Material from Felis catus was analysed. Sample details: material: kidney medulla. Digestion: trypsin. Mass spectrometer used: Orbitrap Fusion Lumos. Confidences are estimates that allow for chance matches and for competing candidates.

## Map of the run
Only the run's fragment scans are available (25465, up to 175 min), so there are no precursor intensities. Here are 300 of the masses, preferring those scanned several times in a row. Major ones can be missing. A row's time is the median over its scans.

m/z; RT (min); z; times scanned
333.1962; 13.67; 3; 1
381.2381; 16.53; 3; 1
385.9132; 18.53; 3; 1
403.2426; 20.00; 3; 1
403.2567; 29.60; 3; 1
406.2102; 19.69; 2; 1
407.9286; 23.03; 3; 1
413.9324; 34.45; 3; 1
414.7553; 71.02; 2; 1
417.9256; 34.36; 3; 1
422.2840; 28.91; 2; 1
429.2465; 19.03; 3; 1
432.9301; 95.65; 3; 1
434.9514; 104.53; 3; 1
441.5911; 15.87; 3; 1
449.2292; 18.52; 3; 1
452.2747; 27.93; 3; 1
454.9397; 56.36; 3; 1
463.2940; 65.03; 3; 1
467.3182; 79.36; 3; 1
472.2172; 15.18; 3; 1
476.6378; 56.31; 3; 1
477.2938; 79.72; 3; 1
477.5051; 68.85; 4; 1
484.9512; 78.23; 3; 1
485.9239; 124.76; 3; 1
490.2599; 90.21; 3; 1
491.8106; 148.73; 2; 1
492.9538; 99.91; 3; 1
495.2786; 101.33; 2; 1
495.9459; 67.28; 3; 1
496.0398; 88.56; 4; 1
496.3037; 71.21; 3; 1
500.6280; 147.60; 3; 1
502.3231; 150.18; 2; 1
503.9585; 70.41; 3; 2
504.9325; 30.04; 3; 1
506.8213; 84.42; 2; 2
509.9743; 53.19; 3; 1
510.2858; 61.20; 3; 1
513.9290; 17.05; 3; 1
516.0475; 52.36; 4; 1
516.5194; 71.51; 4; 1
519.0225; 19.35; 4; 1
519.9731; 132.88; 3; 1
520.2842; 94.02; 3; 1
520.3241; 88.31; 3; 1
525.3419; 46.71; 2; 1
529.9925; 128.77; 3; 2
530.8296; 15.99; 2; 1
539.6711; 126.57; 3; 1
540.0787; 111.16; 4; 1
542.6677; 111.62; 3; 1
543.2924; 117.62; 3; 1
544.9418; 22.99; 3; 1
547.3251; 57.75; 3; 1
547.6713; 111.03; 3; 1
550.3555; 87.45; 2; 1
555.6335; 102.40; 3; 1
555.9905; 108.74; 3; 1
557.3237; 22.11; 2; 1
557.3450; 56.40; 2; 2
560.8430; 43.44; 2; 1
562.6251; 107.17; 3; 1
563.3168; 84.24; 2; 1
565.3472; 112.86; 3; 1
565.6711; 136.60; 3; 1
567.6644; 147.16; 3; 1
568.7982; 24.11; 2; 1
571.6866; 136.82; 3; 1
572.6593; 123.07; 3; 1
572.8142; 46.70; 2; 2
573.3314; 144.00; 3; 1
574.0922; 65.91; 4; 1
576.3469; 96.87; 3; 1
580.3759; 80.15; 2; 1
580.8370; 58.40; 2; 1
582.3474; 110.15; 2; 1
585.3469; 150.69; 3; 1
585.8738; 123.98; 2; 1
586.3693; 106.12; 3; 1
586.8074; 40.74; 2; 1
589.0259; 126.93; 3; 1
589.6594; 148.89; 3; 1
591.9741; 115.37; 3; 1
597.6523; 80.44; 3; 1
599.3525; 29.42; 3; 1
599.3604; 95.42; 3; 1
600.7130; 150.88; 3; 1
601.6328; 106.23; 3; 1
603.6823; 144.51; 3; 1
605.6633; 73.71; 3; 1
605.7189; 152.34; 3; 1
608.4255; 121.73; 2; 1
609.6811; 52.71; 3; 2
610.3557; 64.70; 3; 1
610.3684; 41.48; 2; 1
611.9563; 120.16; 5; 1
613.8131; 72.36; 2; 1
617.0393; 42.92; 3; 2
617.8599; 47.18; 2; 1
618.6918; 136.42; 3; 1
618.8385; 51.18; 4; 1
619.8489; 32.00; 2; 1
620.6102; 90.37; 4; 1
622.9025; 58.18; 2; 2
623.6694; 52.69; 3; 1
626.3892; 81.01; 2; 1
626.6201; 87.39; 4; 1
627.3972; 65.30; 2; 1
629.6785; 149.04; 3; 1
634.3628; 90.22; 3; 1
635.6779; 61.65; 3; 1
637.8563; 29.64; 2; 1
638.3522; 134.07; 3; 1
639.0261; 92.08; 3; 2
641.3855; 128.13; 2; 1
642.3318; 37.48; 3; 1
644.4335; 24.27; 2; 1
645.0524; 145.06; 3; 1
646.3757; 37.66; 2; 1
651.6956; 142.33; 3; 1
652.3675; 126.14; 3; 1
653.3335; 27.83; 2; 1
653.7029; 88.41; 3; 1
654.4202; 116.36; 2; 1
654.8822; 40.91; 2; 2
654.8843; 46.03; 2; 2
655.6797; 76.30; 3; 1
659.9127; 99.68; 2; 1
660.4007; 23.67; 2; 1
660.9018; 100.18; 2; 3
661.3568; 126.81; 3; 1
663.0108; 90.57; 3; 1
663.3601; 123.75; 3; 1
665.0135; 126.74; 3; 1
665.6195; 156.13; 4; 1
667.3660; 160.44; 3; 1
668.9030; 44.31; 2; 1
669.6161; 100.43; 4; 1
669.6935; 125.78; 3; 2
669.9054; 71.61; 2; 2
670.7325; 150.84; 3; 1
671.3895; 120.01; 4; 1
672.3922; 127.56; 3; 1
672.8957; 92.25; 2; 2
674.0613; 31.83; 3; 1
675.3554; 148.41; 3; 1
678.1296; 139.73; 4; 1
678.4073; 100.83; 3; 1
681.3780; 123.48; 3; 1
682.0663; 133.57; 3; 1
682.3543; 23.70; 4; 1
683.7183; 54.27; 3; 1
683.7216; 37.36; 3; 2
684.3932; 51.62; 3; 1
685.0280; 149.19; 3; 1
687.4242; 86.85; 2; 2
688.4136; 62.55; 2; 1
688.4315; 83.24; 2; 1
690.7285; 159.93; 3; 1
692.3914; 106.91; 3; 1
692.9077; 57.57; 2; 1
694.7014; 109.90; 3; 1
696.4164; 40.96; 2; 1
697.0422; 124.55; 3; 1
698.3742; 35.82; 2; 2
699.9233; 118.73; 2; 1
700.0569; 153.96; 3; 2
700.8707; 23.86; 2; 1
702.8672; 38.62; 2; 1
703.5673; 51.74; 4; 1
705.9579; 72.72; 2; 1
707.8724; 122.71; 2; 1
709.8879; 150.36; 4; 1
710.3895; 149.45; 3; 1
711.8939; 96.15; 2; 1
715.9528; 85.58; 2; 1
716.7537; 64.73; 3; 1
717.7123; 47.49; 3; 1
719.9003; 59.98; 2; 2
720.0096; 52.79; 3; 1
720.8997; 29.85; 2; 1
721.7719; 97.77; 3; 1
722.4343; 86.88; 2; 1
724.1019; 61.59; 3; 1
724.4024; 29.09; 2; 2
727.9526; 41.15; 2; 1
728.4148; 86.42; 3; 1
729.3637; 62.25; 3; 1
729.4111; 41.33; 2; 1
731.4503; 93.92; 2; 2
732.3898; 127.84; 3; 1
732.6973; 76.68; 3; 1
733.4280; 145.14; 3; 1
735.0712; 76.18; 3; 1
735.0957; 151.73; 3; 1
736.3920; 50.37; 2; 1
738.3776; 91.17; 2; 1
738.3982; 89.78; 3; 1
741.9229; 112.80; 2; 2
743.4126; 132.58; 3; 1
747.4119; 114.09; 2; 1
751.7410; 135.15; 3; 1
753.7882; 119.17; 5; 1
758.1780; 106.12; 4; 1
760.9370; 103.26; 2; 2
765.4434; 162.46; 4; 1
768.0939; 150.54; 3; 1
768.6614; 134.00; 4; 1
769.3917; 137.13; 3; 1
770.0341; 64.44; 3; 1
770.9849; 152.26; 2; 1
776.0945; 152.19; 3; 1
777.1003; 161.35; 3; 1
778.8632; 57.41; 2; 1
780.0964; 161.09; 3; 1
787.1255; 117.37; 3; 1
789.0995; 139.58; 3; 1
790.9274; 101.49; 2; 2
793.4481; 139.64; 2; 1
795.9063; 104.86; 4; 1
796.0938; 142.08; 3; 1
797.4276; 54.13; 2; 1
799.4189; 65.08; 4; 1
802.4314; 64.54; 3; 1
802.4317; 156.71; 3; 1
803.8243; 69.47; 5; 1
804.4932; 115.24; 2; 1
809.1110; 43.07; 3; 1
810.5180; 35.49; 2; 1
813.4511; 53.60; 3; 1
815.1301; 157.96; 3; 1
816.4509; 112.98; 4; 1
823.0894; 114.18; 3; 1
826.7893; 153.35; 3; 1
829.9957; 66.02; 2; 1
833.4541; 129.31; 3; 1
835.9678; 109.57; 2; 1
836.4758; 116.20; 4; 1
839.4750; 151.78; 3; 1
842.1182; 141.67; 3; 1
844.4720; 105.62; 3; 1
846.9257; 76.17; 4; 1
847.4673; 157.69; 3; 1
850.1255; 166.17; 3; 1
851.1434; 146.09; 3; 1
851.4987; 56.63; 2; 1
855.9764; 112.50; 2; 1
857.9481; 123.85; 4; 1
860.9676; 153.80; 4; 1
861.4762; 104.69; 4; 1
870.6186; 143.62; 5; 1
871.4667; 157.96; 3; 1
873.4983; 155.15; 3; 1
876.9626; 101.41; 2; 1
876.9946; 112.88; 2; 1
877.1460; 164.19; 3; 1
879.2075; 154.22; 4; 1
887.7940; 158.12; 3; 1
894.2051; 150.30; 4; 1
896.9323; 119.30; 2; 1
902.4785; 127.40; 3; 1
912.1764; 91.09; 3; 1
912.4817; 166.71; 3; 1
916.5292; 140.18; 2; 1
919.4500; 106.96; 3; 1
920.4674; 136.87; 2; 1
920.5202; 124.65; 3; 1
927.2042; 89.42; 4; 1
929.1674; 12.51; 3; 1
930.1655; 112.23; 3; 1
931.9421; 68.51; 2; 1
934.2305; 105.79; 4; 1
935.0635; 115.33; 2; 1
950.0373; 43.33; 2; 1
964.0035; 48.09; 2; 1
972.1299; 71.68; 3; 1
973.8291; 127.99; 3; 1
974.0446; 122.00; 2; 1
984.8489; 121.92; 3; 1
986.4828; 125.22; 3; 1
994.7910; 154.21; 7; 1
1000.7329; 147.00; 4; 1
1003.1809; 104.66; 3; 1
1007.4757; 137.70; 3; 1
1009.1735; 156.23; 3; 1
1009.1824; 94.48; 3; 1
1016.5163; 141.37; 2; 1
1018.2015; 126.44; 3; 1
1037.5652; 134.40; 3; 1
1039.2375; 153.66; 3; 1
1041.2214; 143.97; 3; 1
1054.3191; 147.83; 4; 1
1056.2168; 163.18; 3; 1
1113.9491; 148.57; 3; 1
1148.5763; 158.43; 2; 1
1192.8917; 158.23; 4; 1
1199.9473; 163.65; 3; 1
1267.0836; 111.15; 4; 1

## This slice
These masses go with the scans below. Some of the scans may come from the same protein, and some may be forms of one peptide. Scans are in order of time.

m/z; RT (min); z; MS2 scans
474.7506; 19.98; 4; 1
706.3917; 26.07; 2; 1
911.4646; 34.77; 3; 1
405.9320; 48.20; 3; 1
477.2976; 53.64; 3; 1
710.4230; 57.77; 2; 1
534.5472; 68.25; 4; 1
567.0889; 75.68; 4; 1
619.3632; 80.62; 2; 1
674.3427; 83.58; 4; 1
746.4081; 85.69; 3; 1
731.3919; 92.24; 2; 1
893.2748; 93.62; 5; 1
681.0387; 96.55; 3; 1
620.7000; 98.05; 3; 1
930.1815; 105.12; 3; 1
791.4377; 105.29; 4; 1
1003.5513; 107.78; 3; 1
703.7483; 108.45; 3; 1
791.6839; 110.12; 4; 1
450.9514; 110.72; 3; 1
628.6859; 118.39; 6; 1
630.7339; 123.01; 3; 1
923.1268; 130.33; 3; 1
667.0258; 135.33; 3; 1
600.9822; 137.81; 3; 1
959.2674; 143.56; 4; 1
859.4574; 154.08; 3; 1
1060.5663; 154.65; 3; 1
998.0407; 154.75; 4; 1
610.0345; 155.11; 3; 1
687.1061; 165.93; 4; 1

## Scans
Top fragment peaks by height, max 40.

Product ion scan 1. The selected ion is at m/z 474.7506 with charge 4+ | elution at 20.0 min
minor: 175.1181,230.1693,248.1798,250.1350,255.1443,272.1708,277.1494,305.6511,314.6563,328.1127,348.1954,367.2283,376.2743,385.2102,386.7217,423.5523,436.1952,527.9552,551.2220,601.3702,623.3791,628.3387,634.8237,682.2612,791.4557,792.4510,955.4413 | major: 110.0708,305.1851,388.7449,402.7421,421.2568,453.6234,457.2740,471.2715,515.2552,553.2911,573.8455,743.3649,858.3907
Putative peptide: (tmt)-K(tmt)GC(cam)HPDDIENPR (confidence 99%)
Assigned peaks: y1 at 175.12; y2 at 272.17; y4 at 515.26; y5 at 628.34; y6 at 743.36; y7 at 858.39; y8 at 955.44; b3(2+) at 402.74; b4(2+) at 471.27; b6(3+) at 385.21; b7(2+) at 634.82; b7(3+) at 423.55; y2-NH3 at 255.14; internal PDD at 328.11; imm(H) at 110.07; cleaved tag at 230.17

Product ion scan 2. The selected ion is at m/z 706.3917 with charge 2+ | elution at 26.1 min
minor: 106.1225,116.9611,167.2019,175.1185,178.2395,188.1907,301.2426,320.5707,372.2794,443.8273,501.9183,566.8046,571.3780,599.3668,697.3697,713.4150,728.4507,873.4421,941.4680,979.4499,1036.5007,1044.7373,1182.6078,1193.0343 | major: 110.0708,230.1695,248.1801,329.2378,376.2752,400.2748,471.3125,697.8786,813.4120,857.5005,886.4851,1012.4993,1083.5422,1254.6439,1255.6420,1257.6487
Putative peptide: (tmt)-VAAQNC(cam)YK(tmt) (confidence 99%)
Assigned peaks: y1 at 376.28; y4 at 813.41; y5 at 941.47; y6 at 1012.50; y7 at 1083.54; b1 at 329.24; b2 at 400.27; b3 at 471.31; b4 at 599.37; b5 at 713.42; b6 at 873.44; b7 at 1036.50; a1 at 301.24; a2 at 372.28; a4 at 571.38; parent-NH3(2+) at 697.88; cleaved tag at 230.17

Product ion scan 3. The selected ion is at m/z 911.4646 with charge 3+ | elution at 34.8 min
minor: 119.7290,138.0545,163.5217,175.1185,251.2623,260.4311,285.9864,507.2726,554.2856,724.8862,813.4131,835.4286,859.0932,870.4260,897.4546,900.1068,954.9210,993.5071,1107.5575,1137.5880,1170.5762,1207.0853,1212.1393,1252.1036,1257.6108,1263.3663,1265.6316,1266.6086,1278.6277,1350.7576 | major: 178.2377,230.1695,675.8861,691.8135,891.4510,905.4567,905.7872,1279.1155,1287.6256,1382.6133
Putative peptide: (tmt)-YNISREDC(cam)DK(tmt)YALQSQQR (confidence 90%)
Assigned peaks: y1 at 175.12; y8 at 993.51; y9 at 1350.76; y9(2+) at 675.89; y11(2+) at 813.41; y17(2+) at 1170.58; b2 at 507.27; b7 at 1107.56; b7(2+) at 554.29; b9 at 1382.61; b9(2+) at 691.81; y10-NH3(2+) at 724.89; b16-NH3(2+) at 1207.09; parent-H2O(3+) at 905.46; parent-NH3(3+) at 905.79; cleaved tag at 230.17

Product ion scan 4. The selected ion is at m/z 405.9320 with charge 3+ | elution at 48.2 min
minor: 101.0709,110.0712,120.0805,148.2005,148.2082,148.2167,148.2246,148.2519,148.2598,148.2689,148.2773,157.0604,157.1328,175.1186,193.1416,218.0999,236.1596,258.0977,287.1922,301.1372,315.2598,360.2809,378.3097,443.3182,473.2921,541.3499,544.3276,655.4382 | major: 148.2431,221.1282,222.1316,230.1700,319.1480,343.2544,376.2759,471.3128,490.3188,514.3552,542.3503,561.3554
Putative peptide: (tmt)-IQAIANK(tmt) (confidence 99%)
Assigned peaks: y1 at 376.28; y2 at 490.32; y3 at 561.36; b1 at 343.25; b2 at 471.31; b3 at 542.35; b4 at 655.44; y2-NH3 at 473.29; y3-NH3 at 544.33; a1 at 315.26; a2 at 443.32; a3 at 514.36; imm(Q) at 101.07; cleaved tag at 230.17

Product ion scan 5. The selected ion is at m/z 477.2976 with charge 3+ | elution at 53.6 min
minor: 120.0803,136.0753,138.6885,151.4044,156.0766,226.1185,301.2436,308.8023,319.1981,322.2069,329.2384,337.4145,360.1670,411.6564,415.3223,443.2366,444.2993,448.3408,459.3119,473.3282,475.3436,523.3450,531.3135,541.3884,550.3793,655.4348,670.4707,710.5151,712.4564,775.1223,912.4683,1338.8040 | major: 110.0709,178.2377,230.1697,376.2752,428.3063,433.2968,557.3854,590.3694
Putative peptide: (tmt)-VVINGQDVK(tmt) (confidence 99%)
Assigned peaks: y1 at 376.28; y2 at 475.34; y3 at 590.37; b1 at 329.24; b2 at 428.31; b3 at 541.39; b4 at 655.43; b5 at 712.46; a1 at 301.24; cleaved tag at 230.17

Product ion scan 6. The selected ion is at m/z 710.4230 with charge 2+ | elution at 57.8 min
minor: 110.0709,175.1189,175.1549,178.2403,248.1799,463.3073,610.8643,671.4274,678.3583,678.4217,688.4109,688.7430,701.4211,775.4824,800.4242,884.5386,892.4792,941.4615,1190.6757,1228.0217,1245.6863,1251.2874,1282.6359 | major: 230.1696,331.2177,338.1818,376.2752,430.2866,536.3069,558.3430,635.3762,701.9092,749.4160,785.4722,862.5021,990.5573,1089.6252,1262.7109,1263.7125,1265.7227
Putative peptide: (tmt)-TVQLNVC(cam)K(tmt) (confidence 99%)
Assigned peaks: y1 at 376.28; y2 at 536.31; y3 at 635.38; y4 at 749.42; y5 at 862.50; y6 at 990.56; y7 at 1089.63; b1 at 331.22; b2 at 430.29; b3 at 558.34; b4 at 671.43; b5 at 785.47; b6 at 884.54; parent-H2O(2+) at 701.42; parent-NH3(2+) at 701.91; cleaved tag at 230.17

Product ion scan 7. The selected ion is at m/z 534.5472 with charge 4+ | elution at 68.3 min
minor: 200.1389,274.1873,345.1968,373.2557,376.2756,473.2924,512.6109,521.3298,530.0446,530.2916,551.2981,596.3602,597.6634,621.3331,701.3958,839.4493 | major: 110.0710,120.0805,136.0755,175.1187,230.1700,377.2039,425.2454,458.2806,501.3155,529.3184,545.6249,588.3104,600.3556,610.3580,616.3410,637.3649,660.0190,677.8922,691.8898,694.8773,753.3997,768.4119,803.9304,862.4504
Putative peptide: (tmt)-DLAAFDK(tmt)YHDQVVR (confidence 99%)
Assigned peaks: y1 at 175.12; y2 at 274.19; y3 at 373.26; y4 at 501.32; y5 at 616.34; y6 at 753.40; y6(2+) at 377.20; y8(2+) at 637.36; y8(3+) at 425.25; y9(2+) at 694.88; y10(2+) at 768.41; y10(3+) at 512.61; y11(2+) at 803.93; y12(2+) at 839.45; y13(3+) at 597.66; b1 at 345.20; b2 at 458.28; b3 at 529.32; b4 at 600.36; b6 at 862.45; b7(2+) at 610.36; b8(2+) at 691.89; b10(3+) at 545.62; b11(3+) at 588.31; b12(3+) at 621.33; parent-H2O(4+) at 530.04; parent-NH3(4+) at 530.29; internal DK(tmt) at 473.29; internal K(tmt)Y at 521.33; imm(H) at 110.07; imm(F) at 120.08; imm(Y) at 136.08; cleaved tag at 230.17

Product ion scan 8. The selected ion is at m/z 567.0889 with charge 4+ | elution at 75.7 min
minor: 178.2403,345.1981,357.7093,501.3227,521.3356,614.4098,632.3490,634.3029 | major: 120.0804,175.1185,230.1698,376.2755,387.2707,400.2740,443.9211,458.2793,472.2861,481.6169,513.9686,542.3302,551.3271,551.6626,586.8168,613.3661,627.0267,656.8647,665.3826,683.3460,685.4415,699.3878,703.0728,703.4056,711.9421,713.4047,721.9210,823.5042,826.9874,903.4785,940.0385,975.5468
Putative peptide: (tmt)-RQAEEEK(tmt)LPLPELVR (confidence 99%)
Assigned peaks: y1 at 175.12; y3 at 387.27; y5 at 613.37; y7 at 823.50; y10(2+) at 711.94; b4(2+) at 357.71; b7(2+) at 665.38; b7(3+) at 443.92; b8(2+) at 721.92; b8(3+) at 481.62; b9(3+) at 513.97; b10(2+) at 826.99; b10(3+) at 551.66; b12(2+) at 940.04; b12(3+) at 627.03; b7-NH3(2+) at 656.86; b8-NH3(2+) at 713.40; cleaved tag at 230.17

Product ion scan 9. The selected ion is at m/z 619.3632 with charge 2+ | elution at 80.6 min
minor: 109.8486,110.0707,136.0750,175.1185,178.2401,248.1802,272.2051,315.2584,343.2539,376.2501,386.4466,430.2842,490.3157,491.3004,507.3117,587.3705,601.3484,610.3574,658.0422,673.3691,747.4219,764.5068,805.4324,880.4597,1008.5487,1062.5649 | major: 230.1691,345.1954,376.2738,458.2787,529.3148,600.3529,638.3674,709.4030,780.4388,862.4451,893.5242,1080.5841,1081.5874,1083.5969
Relative to scan 7, this peptide measures about 897.45 Da lighter. Shared peaks include scan 7's b1, b2, b3, b4 and b6.
Putative peptide: (tmt)-DLAAFDK(tmt) (confidence 99%)
Assigned peaks: y1 at 376.27; y2 at 491.30; y3 at 638.37; y4 at 709.40; y5 at 780.44; y6 at 893.52; b1 at 345.20; b2 at 458.28; b3 at 529.31; b4 at 600.35; b5 at 747.42; b6 at 862.45; a2 at 430.28; parent-H2O(2+) at 610.36; cleaved tag at 230.17

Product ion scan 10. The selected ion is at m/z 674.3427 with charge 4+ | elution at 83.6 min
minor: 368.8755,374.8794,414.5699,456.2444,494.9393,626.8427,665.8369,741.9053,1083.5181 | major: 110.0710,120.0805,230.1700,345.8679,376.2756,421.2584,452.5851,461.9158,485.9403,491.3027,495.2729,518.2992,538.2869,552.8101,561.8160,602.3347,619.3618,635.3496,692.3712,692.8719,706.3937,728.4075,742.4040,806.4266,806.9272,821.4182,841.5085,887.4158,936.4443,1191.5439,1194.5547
Putative peptide: (tmt)-RIINN(deam)GHSFNVEFDDSQDK(tmt) (confidence 95%)
Assigned peaks: y1 at 376.28; y2 at 491.30; y3 at 619.36; y4 at 706.39; y5 at 821.42; y6 at 936.44; y7 at 1083.52; b5 at 841.51; b5(2+) at 421.26; b7(2+) at 518.30; b7(3+) at 345.87; b8(2+) at 561.82; b8(3+) at 374.88; b9(2+) at 635.35; b10(2+) at 692.37; b10(3+) at 461.92; b11(2+) at 741.91; b11(3+) at 494.94; b12(2+) at 806.43; y3-NH3 at 602.33; y8-H2O at 1194.55; b8-H2O(2+) at 552.81; internal IINN(deam) at 456.24; imm(H) at 110.07; imm(F) at 120.08; cleaved tag at 230.17; b11(3+) isotope at 495.27; b10(2+) isotope at 692.87; b11(2+) isotope at 742.40; b12(2+) isotope at 806.93

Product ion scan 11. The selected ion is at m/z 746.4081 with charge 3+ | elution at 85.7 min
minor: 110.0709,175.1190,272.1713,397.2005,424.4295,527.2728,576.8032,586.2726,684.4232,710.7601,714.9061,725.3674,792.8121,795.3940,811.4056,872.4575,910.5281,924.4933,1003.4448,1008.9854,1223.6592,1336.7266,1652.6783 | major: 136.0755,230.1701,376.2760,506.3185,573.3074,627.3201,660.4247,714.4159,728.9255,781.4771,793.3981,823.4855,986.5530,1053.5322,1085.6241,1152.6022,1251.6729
Putative peptide: VREQNPSIEVVYYNK(tmt)GL (confidence 99%)
Assigned peaks: y4 at 660.42; y5 at 823.49; y6 at 986.55; y7 at 1085.62; b5 at 627.32; b7 at 811.41; b8 at 924.49; b9 at 1053.53; b9(2+) at 527.27; b10 at 1152.60; b10(2+) at 576.80; b11 at 1251.67; b7-H2O at 793.40; b7-H2O(2+) at 397.20; imm(Y) at 136.08; cleaved tag at 230.17

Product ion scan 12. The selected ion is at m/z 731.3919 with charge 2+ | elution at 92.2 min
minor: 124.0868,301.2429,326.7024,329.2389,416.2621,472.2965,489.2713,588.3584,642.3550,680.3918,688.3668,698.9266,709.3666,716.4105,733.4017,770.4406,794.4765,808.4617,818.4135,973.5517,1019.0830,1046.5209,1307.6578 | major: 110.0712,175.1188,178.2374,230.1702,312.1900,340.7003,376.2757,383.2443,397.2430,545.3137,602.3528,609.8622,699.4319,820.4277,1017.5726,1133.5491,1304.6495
Putative peptide: (tmt)-VC(cam)LMSPEQLR (confidence 99%)
Assigned peaks: y1 at 175.12; y3 at 416.26; y4 at 545.31; y5 at 642.36; y9 at 1133.55; b1 at 329.24; b2 at 489.27; b3 at 602.35; b4 at 733.40; b5 at 820.43; b7 at 1046.52; a1 at 301.24; cleaved tag at 230.17

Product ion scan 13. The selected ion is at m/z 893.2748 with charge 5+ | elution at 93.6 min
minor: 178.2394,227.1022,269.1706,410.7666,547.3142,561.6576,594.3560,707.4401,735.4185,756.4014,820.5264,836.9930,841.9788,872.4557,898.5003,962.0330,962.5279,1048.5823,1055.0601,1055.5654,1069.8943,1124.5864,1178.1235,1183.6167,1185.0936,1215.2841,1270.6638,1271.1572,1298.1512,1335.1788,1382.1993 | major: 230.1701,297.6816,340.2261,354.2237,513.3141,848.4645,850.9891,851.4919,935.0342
Putative peptide: (tmt)-LGHGLLSGEYSK(tmt)PAPESGDGEQVPEQK(tmt)EVQDGIAPR (confidence 90%)
Assigned peaks: y5 at 513.31; y7 at 756.40; y11(2+) at 735.42; y13(2+) at 848.46; y15(2+) at 962.03; y17(2+) at 1055.06; b3(2+) at 269.17; b4 at 594.36; b4(2+) at 297.68; b5 at 707.44; b5(2+) at 354.22; b6 at 820.53; b6(2+) at 410.77; b9(2+) at 547.31; b12(2+) at 850.99; b14(2+) at 935.03; b21(2+) at 1270.66; b12-H2O(2+) at 841.98; internal PE at 227.10; cleaved tag at 230.17; b12(2+) isotope at 851.49; y15(2+) isotope at 962.53; y17(2+) isotope at 1055.57; b21(2+) isotope at 1271.16

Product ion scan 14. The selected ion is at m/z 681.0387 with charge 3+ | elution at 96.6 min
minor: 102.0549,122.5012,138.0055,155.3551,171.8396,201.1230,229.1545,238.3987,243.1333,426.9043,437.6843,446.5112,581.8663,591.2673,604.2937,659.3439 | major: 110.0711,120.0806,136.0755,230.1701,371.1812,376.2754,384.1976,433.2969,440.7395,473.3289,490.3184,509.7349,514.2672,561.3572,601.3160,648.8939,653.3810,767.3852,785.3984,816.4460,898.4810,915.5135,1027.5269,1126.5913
Putative peptide: (tmt)-EQNPSIEVVYYNK(tmt) (confidence 99%)
Assigned peaks: y1 at 376.28; y2 at 490.32; y3 at 653.38; y4 at 816.45; y5 at 915.51; b3 at 601.32; b5 at 785.40; b6 at 898.48; b7 at 1027.53; b8 at 1126.59; b5-H2O at 767.39; internal SI at 201.12; internal IE at 243.13; imm(E) at 102.05; imm(Y) at 136.08; cleaved tag at 230.17

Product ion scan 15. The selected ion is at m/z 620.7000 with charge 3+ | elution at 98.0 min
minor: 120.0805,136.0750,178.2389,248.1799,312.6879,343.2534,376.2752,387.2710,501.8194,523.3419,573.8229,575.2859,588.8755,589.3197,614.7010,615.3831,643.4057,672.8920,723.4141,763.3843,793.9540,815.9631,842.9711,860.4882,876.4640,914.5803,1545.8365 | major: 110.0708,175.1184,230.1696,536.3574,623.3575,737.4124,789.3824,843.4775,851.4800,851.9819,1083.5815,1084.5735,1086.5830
Putative peptide: (tmt)-SEEVDK(tmt)VVEIVR (confidence 99%)
Assigned peaks: y1 at 175.12; y3 at 387.27; y5 at 615.38; y7(2+) at 536.36; y9(2+) at 643.41; b3 at 575.29; b5 at 789.38; b6(2+) at 573.82; b7(2+) at 623.36; b8(2+) at 672.89; b9(2+) at 737.41; b10(2+) at 793.95; parent-H2O(3+) at 614.70; cleaved tag at 230.17

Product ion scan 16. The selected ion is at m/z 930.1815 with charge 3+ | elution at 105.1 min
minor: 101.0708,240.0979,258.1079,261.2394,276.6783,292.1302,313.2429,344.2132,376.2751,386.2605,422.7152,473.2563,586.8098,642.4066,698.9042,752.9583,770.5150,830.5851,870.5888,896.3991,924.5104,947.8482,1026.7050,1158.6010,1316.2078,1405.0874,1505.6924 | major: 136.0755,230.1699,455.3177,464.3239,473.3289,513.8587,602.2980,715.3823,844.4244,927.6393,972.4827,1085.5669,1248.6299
Putative peptide: (tmt)-NEELEQLYQEQEVPK(tmt)PK(tmt) (confidence 99%)
Assigned peaks: y1 at 376.28; y2 at 473.33; y3 at 830.59; y4 at 927.64; y4(2+) at 464.32; y5 at 1026.71; y5(2+) at 513.86; y7(2+) at 642.41; b1 at 344.21; b2 at 473.26; b3 at 602.30; b4 at 715.38; b5 at 844.42; b6 at 972.48; b7 at 1085.57; b8 at 1248.63; b15(2+) at 1158.60; y2-H2O at 455.32; parent-NH3(3+) at 924.51; internal EQ-H2O at 240.10; internal EQ at 258.11; internal YQ at 292.13; imm(Q) at 101.07; imm(Y) at 136.08; cleaved tag at 230.17

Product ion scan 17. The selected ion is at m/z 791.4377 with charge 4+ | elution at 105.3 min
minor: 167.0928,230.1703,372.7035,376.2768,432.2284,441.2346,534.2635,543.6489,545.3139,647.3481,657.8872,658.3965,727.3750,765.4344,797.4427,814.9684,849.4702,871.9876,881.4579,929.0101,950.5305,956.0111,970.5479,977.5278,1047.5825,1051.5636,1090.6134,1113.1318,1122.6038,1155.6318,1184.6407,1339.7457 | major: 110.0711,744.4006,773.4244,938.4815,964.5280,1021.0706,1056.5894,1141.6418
Putative peptide: (tmt)-SLDLDPSK(tmt)TNVNGGAIALGHPLGGSGTR (confidence 99%)
Assigned peaks: y6 at 534.26; y7 at 647.35; y8 at 744.40; y8(2+) at 372.70; y9 at 881.46; y9(2+) at 441.23; y10 at 938.48; y11 at 1051.56; y12 at 1122.60; y23(3+) at 797.44; b3 at 545.31; b4 at 658.40; b5 at 773.42; b8(2+) at 657.89; b10(2+) at 765.43; b11(2+) at 814.97; b12(2+) at 871.99; b14(2+) at 929.01; b15(2+) at 964.53; b16(2+) at 1021.07; b17(2+) at 1056.59; b18(2+) at 1113.13; b19(2+) at 1141.64; y8-NH3 at 727.38; y9-H2O(2+) at 432.23; b15-NH3(2+) at 956.01; b17-H2O(2+) at 1047.58; imm(H) at 110.07; cleaved tag at 230.17

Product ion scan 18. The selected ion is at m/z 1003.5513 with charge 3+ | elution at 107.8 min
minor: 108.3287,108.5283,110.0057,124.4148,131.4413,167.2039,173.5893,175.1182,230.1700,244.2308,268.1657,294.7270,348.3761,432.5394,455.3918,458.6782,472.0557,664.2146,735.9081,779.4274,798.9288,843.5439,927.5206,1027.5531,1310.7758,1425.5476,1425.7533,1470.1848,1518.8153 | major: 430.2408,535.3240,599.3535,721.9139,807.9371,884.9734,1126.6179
Putative peptide: no peptide assigned

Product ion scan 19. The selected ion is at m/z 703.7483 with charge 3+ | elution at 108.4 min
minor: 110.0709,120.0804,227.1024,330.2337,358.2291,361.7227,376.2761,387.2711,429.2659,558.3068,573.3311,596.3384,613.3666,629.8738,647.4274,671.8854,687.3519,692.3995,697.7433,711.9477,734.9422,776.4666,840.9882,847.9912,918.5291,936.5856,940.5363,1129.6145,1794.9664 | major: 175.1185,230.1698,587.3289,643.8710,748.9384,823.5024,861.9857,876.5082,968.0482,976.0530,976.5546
Relative to scan 8, the neutral mass is about 156.10 Da lighter. Shared peaks include that scan's y1, y3, y5, y7 and y10(2+). Shifted by that mass, divided by the ion's charge: that scan's b7(2+) to 587.33 (b6(2+) here), b8(2+) to 643.87 (b7(2+) here), b10(2+) to 748.94 (b9(2+) here), b12(2+) to 861.99 (b11(2+) here).
Putative peptide: (tmt)-QAEEEK(tmt)LPLPELVR (confidence 99%)
Assigned peaks: y1 at 175.12; y3 at 387.27; y5 at 613.37; y7 at 823.50; y8 at 936.59; y9(2+) at 647.43; y10(2+) at 711.95; y11(2+) at 776.47; y12(2+) at 840.99; y13(2+) at 876.51; b1 at 358.23; b2 at 429.27; b3 at 558.31; b4 at 687.35; b6(2+) at 587.33; b7(2+) at 643.87; b8(2+) at 692.40; b9(2+) at 748.94; b11(2+) at 861.99; b12(2+) at 918.53; y5-NH3 at 596.34; a1 at 330.23; parent-H2O(3+) at 697.74; internal PE at 227.10; cleaved tag at 230.17

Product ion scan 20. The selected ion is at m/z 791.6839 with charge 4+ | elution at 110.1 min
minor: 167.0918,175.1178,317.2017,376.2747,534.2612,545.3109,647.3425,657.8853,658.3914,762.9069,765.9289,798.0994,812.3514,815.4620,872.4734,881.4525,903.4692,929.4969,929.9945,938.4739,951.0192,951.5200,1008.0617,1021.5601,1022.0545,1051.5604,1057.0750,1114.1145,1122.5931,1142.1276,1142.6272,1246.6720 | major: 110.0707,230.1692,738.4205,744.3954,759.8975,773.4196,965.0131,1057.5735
Against scan 17, the neutral mass is about 0.98 Da heavier. The peaks in common include that scan's b8(2+), y6, y7, y8, y9, y10, y11 and y12. Moved by the same mass, divided by the ion's charge: scan 17's b10(2+) to 765.93, b11(2+) to 815.46, b12(2+) to 872.47, b14(2+) to 929.50, b15(2+) to 965.01.
Putative peptide: (tmt)-SLDLDPSK(tmt)TN(deam)VNGGAIALGHPLGGSGTR (confidence 50%); or (tmt)-SLDLDPSK(tmt)TNVN(deam)GGAIALGHPLGGSGTR (confidence 45%)
The fragments leave the site open.
Assigned peaks (first sequence): y1 at 175.12; y6 at 534.26; y7 at 647.34; y8 at 744.40; y9 at 881.45; y10 at 938.47; y11 at 1051.56; y12 at 1122.59; b1 at 317.20; b3 at 545.31; b4 at 658.39; b5 at 773.42; b8(2+) at 657.89; b10(2+) at 765.93; b11(2+) at 815.46; b12(2+) at 872.47; b14(2+) at 929.50; b15(2+) at 965.01; b16(2+) at 1021.56; b17(2+) at 1057.08; b19(2+) at 1142.13; imm(H) at 110.07; cleaved tag at 230.17; b14(2+) isotope at 929.99; b17(2+) isotope at 1057.57; b19(2+) isotope at 1142.63

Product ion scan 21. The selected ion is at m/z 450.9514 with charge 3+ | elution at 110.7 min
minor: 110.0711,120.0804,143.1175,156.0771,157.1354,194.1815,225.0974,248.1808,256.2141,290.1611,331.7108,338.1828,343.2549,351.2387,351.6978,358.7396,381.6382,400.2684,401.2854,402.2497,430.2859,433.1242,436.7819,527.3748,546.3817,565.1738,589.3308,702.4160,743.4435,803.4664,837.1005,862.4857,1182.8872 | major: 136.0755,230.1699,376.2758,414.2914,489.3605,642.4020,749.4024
Putative peptide: (tmt)-LAIDYGIK(tmt) (confidence 50%); or (tmt)-LALDYGIK(tmt) (confidence 50%)
Mass alone cannot separate the I and L versions.
Assigned peaks (first sequence): y1 at 376.28; y2 at 489.36; y3 at 546.38; b1 at 343.25; b2 at 414.29; b3 at 527.37; b4 at 642.40; b6 at 862.49; imm(Y) at 136.08; cleaved tag at 230.17

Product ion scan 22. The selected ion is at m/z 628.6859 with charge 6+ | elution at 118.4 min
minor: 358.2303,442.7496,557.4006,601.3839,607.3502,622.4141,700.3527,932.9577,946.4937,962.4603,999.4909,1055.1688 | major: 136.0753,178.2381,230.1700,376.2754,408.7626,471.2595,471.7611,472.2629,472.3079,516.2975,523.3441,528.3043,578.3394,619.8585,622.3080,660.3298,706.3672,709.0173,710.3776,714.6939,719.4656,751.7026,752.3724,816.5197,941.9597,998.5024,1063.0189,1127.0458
Putative peptide: (tmt)-QMMQVDEHARPQTTLEQLNK(tmt)LPPVFK(tmt) via the M+1 peak (confidence 90%)
Assigned peaks: y1 at 376.28; y2 at 523.34; y3 at 622.41; y4 at 719.47; y5 at 816.52; y5(2+) at 408.76; b1 at 358.23; b6 at 962.46; b14(2+) at 941.96; b15(2+) at 998.50; b16(2+) at 1063.02; b16(3+) at 709.02; b17(2+) at 1127.05; b17(3+) at 751.70; b20(3+) at 946.49; b2-H2O at 471.26; b14-H2O(2+) at 932.96; internal NK(tmt) at 472.31; cleaved tag at 230.17

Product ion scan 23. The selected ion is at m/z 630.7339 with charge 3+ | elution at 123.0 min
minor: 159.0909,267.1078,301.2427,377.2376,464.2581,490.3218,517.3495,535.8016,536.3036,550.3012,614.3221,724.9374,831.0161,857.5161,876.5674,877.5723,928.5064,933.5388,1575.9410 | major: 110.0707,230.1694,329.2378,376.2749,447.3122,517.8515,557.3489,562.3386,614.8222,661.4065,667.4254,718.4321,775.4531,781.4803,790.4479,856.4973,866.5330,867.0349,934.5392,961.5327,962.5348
Putative peptide: (tmt)-VLDALDSIK(tmt)TK(tmt) (confidence 99%)
Assigned peaks: y1 at 376.27; y5(2+) at 517.85; y8(2+) at 667.43; y9(2+) at 724.94; y10(2+) at 781.48; b1 at 329.24; b3 at 557.35; b6 at 856.50; a1 at 301.24; cleaved tag at 230.17
Probably mixed in: (tmt)-FIIDGWHEVDAK(tmt), 3+, precursor 630.02. Ions: y2 at 447.31; b2 at 490.32; y3 at 562.34; y4 at 661.41; b4 at 718.43; b5 at 775.45; y5 at 790.45; b6 at 961.53

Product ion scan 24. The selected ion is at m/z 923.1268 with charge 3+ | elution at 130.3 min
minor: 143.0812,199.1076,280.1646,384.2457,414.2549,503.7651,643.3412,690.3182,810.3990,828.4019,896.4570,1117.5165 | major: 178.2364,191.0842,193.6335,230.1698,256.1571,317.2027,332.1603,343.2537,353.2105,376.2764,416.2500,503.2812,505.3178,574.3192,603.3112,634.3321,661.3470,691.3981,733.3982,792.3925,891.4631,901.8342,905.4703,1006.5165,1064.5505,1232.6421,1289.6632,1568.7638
Putative peptide: (tmt)-SPPPPWDQAGSEGPAPAYVASGPFR (confidence 90%)
Assigned peaks: y6 at 634.33; y7 at 733.40; y8 at 896.46; y10 at 1064.55; y12 at 1232.64; y13 at 1289.66; b1 at 317.20; b2 at 414.25; b7 at 1006.52; internal PAY at 332.16; cleaved tag at 230.17

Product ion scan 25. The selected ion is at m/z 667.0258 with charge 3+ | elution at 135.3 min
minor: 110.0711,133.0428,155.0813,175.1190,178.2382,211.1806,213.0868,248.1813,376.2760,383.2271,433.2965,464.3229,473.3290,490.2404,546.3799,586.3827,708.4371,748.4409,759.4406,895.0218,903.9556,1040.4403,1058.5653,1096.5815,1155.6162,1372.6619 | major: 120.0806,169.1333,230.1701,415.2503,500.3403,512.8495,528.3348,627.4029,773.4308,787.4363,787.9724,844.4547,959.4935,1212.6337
Putative peptide: (tmt)-GQLVC(cam)GPVGEGLLWER (confidence 99%)
Assigned peaks: y1 at 175.12; y3 at 490.24; y6 at 773.43; y8 at 959.49; y9 at 1058.57; y10 at 1155.62; y11 at 1212.63; y12 at 1372.66; b2 at 415.25; b3 at 528.33; b4 at 627.40; b5 at 787.44; b6 at 844.45; a3 at 500.34; a5 at 759.44; internal GP at 155.08; imm(C(cam)) at 133.04; cleaved tag at 230.17

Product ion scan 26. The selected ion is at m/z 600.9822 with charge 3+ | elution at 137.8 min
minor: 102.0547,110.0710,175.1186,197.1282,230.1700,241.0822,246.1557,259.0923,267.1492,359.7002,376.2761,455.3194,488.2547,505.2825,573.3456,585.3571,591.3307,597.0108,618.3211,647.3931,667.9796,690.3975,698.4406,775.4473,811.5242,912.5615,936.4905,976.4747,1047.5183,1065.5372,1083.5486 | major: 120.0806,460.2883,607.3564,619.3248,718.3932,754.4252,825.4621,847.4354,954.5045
Putative peptide: (tmt)-SSTNVEEAFFTLAR (confidence 99%)
Assigned peaks: y1 at 175.12; y2 at 246.16; y4 at 460.29; y5 at 607.36; y6 at 754.43; y7 at 825.46; y8 at 954.50; y9 at 1083.55; b3 at 505.28; b4 at 619.32; b5 at 718.39; b6 at 847.44; b7 at 976.47; b8 at 1047.52; y8-H2O at 936.49; y9-H2O at 1065.54; a4 at 591.33; a5 at 690.40; internal EE-H2O at 241.08; internal EE at 259.09; imm(E) at 102.05; imm(F) at 120.08; cleaved tag at 230.17

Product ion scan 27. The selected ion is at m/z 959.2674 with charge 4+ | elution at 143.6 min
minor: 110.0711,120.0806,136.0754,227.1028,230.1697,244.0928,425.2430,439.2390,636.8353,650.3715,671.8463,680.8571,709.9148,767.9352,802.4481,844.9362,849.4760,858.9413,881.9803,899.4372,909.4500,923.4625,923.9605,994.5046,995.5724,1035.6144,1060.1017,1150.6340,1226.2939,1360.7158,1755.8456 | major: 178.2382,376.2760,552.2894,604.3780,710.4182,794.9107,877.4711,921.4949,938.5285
Putative peptide: (tmt)-RDNYVPEVSALDQEIIEVDPDTK(tmt)EMLK(tmt) (confidence 90%)
Assigned peaks: y1 at 376.28; y6(2+) at 604.38; y8(2+) at 710.42; y9(2+) at 767.94; y11(2+) at 881.98; y12(2+) at 938.53; b5 at 877.47; b5(2+) at 439.24; b7(2+) at 552.29; b10 at 1360.72; b10(2+) at 680.86; b12(2+) at 794.91; b13(2+) at 858.94; b14(2+) at 923.46; b10-H2O(2+) at 671.85; a5 at 849.48; internal PE at 227.10; internal DQ at 244.09; internal VPEV at 425.24; imm(Y) at 136.08; cleaved tag at 230.17; b14(2+) isotope at 923.96

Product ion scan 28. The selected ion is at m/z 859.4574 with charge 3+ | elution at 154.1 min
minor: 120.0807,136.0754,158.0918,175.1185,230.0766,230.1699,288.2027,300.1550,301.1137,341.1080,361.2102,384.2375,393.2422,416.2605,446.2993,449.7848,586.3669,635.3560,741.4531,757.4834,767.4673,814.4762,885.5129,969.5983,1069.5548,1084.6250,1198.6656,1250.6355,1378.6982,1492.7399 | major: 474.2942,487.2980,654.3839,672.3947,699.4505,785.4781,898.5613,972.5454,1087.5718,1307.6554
Putative peptide: (tmt)-MLPTIIADNAGYDSADLVAQLR (confidence 99%)
Assigned peaks: y1 at 175.12; y2 at 288.20; y3 at 416.26; y4 at 487.30; y5 at 586.37; y6 at 699.45; y7 at 814.48; y8 at 885.51; y9 at 972.55; y10 at 1087.57; y11 at 1250.64; y12 at 1307.66; y13 at 1378.70; y14 at 1492.74; b1 at 361.21; b2 at 474.29; b4 at 672.39; b5 at 785.48; b6 at 898.56; b7 at 969.60; b8 at 1084.63; b9 at 1198.67; y1-NH3 at 158.09; y10-H2O at 1069.55; b4-H2O at 654.38; b5-H2O at 767.47; a2 at 446.30; a5 at 757.48; internal DN at 230.08; internal IAD at 300.16; internal ADN at 301.11; imm(Y) at 136.08; cleaved tag at 230.17

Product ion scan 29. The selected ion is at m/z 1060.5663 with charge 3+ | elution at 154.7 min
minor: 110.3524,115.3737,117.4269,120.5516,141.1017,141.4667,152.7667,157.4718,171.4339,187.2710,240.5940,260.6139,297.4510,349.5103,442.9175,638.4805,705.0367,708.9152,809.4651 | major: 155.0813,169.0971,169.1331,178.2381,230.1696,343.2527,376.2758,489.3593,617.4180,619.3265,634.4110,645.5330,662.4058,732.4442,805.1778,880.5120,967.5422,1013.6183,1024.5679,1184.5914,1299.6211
Putative peptide: (tmt)-IVGYFASGC(cam)DPSIM(ox)GIGPVPAIN(deam)GALK(tmt) (confidence 90%)
Assigned peaks: y1 at 376.28; y2 at 489.36; y4 at 617.42; y5 at 732.44; y8 at 1013.62; b1 at 343.25; b4 at 662.41; b6 at 880.51; b7 at 967.54; b8 at 1024.57; b9 at 1184.59; b10 at 1299.62; a4 at 634.41; internal PA-CO at 141.10; internal GP at 155.08; internal PA at 169.10; cleaved tag at 230.17

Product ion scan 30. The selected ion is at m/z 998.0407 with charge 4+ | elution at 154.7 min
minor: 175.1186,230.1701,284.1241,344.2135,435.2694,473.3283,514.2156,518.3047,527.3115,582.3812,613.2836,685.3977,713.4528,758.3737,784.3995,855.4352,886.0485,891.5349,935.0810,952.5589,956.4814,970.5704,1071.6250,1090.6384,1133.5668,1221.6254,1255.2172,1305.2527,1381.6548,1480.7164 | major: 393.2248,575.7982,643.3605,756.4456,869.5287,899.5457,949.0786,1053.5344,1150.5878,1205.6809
Putative peptide: (tmt)-NLGELITTLNAAK(tmt)VPADTEVVC(cam)APPTAYIDFAR (confidence 99%)
Assigned peaks: y1 at 175.12; y3 at 393.22; y6 at 784.40; y7 at 855.44; y8 at 956.48; y9 at 1053.53; y10 at 1150.59; y10(2+) at 575.80; y11 at 1221.63; y12 at 1381.65; y13 at 1480.72; b1 at 344.21; b4 at 643.36; b5 at 756.45; b6 at 869.53; b7 at 970.57; b8 at 1071.63; b13(2+) at 899.55; b14(2+) at 949.08; b17(2+) at 1090.64; b19(2+) at 1205.68; b20(2+) at 1255.22; y10-NH3 at 1133.57; b7-H2O at 952.56; internal PAD at 284.12; internal PADTE at 514.22; internal PADTEV at 613.28; cleaved tag at 230.17

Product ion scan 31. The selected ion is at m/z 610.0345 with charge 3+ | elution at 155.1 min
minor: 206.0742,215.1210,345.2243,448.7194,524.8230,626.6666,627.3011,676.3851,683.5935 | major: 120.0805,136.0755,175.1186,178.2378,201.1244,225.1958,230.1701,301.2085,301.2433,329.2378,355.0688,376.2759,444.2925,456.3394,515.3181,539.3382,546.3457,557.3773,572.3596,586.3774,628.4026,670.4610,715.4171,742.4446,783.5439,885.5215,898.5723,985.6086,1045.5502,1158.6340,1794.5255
Putative peptide: (tmt)-VWINTSDIILVGLR (confidence 99%)
Assigned peaks: y1 at 175.12; y3 at 345.22; y4 at 444.29; y5 at 557.38; y6 at 670.46; y7 at 783.54; y8 at 898.57; y9 at 985.61; b1 at 329.24; b2 at 515.32; b3 at 628.40; b4 at 742.44; b7 at 1045.55; b8 at 1158.63; a1 at 301.24; cleaved tag at 230.17

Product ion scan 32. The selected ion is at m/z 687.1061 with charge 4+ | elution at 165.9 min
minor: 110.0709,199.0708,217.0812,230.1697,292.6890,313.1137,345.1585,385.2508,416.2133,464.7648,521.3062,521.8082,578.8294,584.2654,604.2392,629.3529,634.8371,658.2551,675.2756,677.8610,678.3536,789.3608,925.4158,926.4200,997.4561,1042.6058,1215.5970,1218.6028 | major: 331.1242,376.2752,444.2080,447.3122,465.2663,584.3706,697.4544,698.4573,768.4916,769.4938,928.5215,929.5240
Putative peptide: none found

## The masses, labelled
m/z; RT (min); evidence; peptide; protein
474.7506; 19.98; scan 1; (tmt)-K(tmt)GC(cam)HPDDIENPR; ITGB1
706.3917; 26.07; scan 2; (tmt)-VAAQNC(cam)YK(tmt); USP5
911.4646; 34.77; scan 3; (tmt)-YNISREDC(cam)DK(tmt)YALQSQQR; ACAA2
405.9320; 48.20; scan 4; (tmt)-IQAIANK(tmt); BDH1
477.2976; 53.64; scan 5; (tmt)-VVINGQDVK(tmt); LTA4H
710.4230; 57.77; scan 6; (tmt)-TVQLNVC(cam)K(tmt); BDH1
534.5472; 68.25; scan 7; (tmt)-DLAAFDK(tmt)YHDQVVR; LTA4H
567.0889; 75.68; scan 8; (tmt)-RQAEEEK(tmt)LPLPELVR; USP5
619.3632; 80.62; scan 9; (tmt)-DLAAFDK(tmt); LTA4H
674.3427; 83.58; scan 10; (tmt)-RIINN(deam)GHSFNVEFDDSQDK(tmt); CA2
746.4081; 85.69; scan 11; VREQNPSIEVVYYNK(tmt)GL; SFXN3
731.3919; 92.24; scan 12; (tmt)-VC(cam)LMSPEQLR; FOXRED1
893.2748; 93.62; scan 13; (tmt)-LGHGLLSGEYSK(tmt)PAPESGDGEQVPEQK(tmt)EVQDGIAPR; USP5
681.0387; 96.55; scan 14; (tmt)-EQNPSIEVVYYNK(tmt); SFXN3
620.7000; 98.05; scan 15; (tmt)-SEEVDK(tmt)VVEIVR; BDH1
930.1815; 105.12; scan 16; (tmt)-NEELEQLYQEQEVPK(tmt)PK(tmt); PNPO
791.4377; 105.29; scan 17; (tmt)-SLDLDPSK(tmt)TNVNGGAIALGHPLGGSGTR; ACAA2
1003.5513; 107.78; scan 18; unknown; -
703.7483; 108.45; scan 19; (tmt)-QAEEEK(tmt)LPLPELVR; USP5
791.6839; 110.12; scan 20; (tmt)-SLDLDPSK(tmt)TN(deam)VNGGAIALGHPLGGSGTR (site uncertain); ACAA2
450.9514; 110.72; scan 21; (tmt)-LAIDYGIK(tmt) (I or L uncertain); RAB8A
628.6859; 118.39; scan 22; (tmt)-QMMQVDEHARPQTTLEQLNK(tmt)LPPVFK(tmt) via the M+1 peak; ACAA2
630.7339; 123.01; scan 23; (tmt)-VLDALDSIK(tmt)TK(tmt); CA2
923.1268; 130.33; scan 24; (tmt)-SPPPPWDQAGSEGPAPAYVASGPFR; COQ8A
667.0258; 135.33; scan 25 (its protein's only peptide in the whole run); (tmt)-GQLVC(cam)GPVGEGLLWER; CARS2 (rests on one peptide)
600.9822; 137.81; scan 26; (tmt)-SSTNVEEAFFTLAR; RAB8A
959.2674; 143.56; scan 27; (tmt)-RDNYVPEVSALDQEIIEVDPDTK(tmt)EMLK(tmt); RPS17
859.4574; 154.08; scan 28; (tmt)-MLPTIIADNAGYDSADLVAQLR; CCT2
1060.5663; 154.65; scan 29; (tmt)-IVGYFASGC(cam)DPSIM(ox)GIGPVPAIN(deam)GALK(tmt); ACAA2
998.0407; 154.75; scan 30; (tmt)-NLGELITTLNAAK(tmt)VPADTEVVC(cam)APPTAYIDFAR; USP5
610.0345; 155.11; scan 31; (tmt)-VWINTSDIILVGLR; EIF1AY
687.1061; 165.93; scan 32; unknown; -

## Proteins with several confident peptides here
- Scans 2, 8, 13, 19 and 30: 5 peptides of Triosephosphate isomerase (USP5, A0ABI7XRR2). These scans cover residues 413-448, 543-557, 862-894 and 903-910 of its 1090 residues.
- Scans 3, 17, 20, 22 and 29: 4 peptides of Acetyl-CoA acyltransferase 2 (ACAA2, A0ABI7Y556). These scans cover residues 172-189, 215-240, 279-305 and 333-360 of its 397 residues.
- Scans 4, 6 and 15: 3 peptides of D-beta-hydroxybutyrate dehydrogenase, mitochondrial (BDH1, A0ABI7XA18). These scans cover residues 148-167 and 292-298 of its 382 residues.
- Scans 5, 7 and 9: 3 peptides of Leukotriene A(4) hydrolase (LTA4H, A0ABI7XWI5). These scans cover residues 65-73 and 582-595 of its 619 residues.
- Scans 10 and 23: 2 peptides of Carbonic anhydrase (CA2, A0ABI7XXV4). These scans cover residues 58-76 and 159-169 of its 260 residues.
- Scans 11 and 14: 2 peptides of Sidoreflexin (SFXN3, A0ABI7WZG2). These scans cover residues 359-375 of its 375 residues.
- Scans 21 and 26: 2 peptides of small monomeric GTPase (RAB8A, A0ABI7YTK1). These scans cover residues 166-173 and 181-194 of its 234 residues.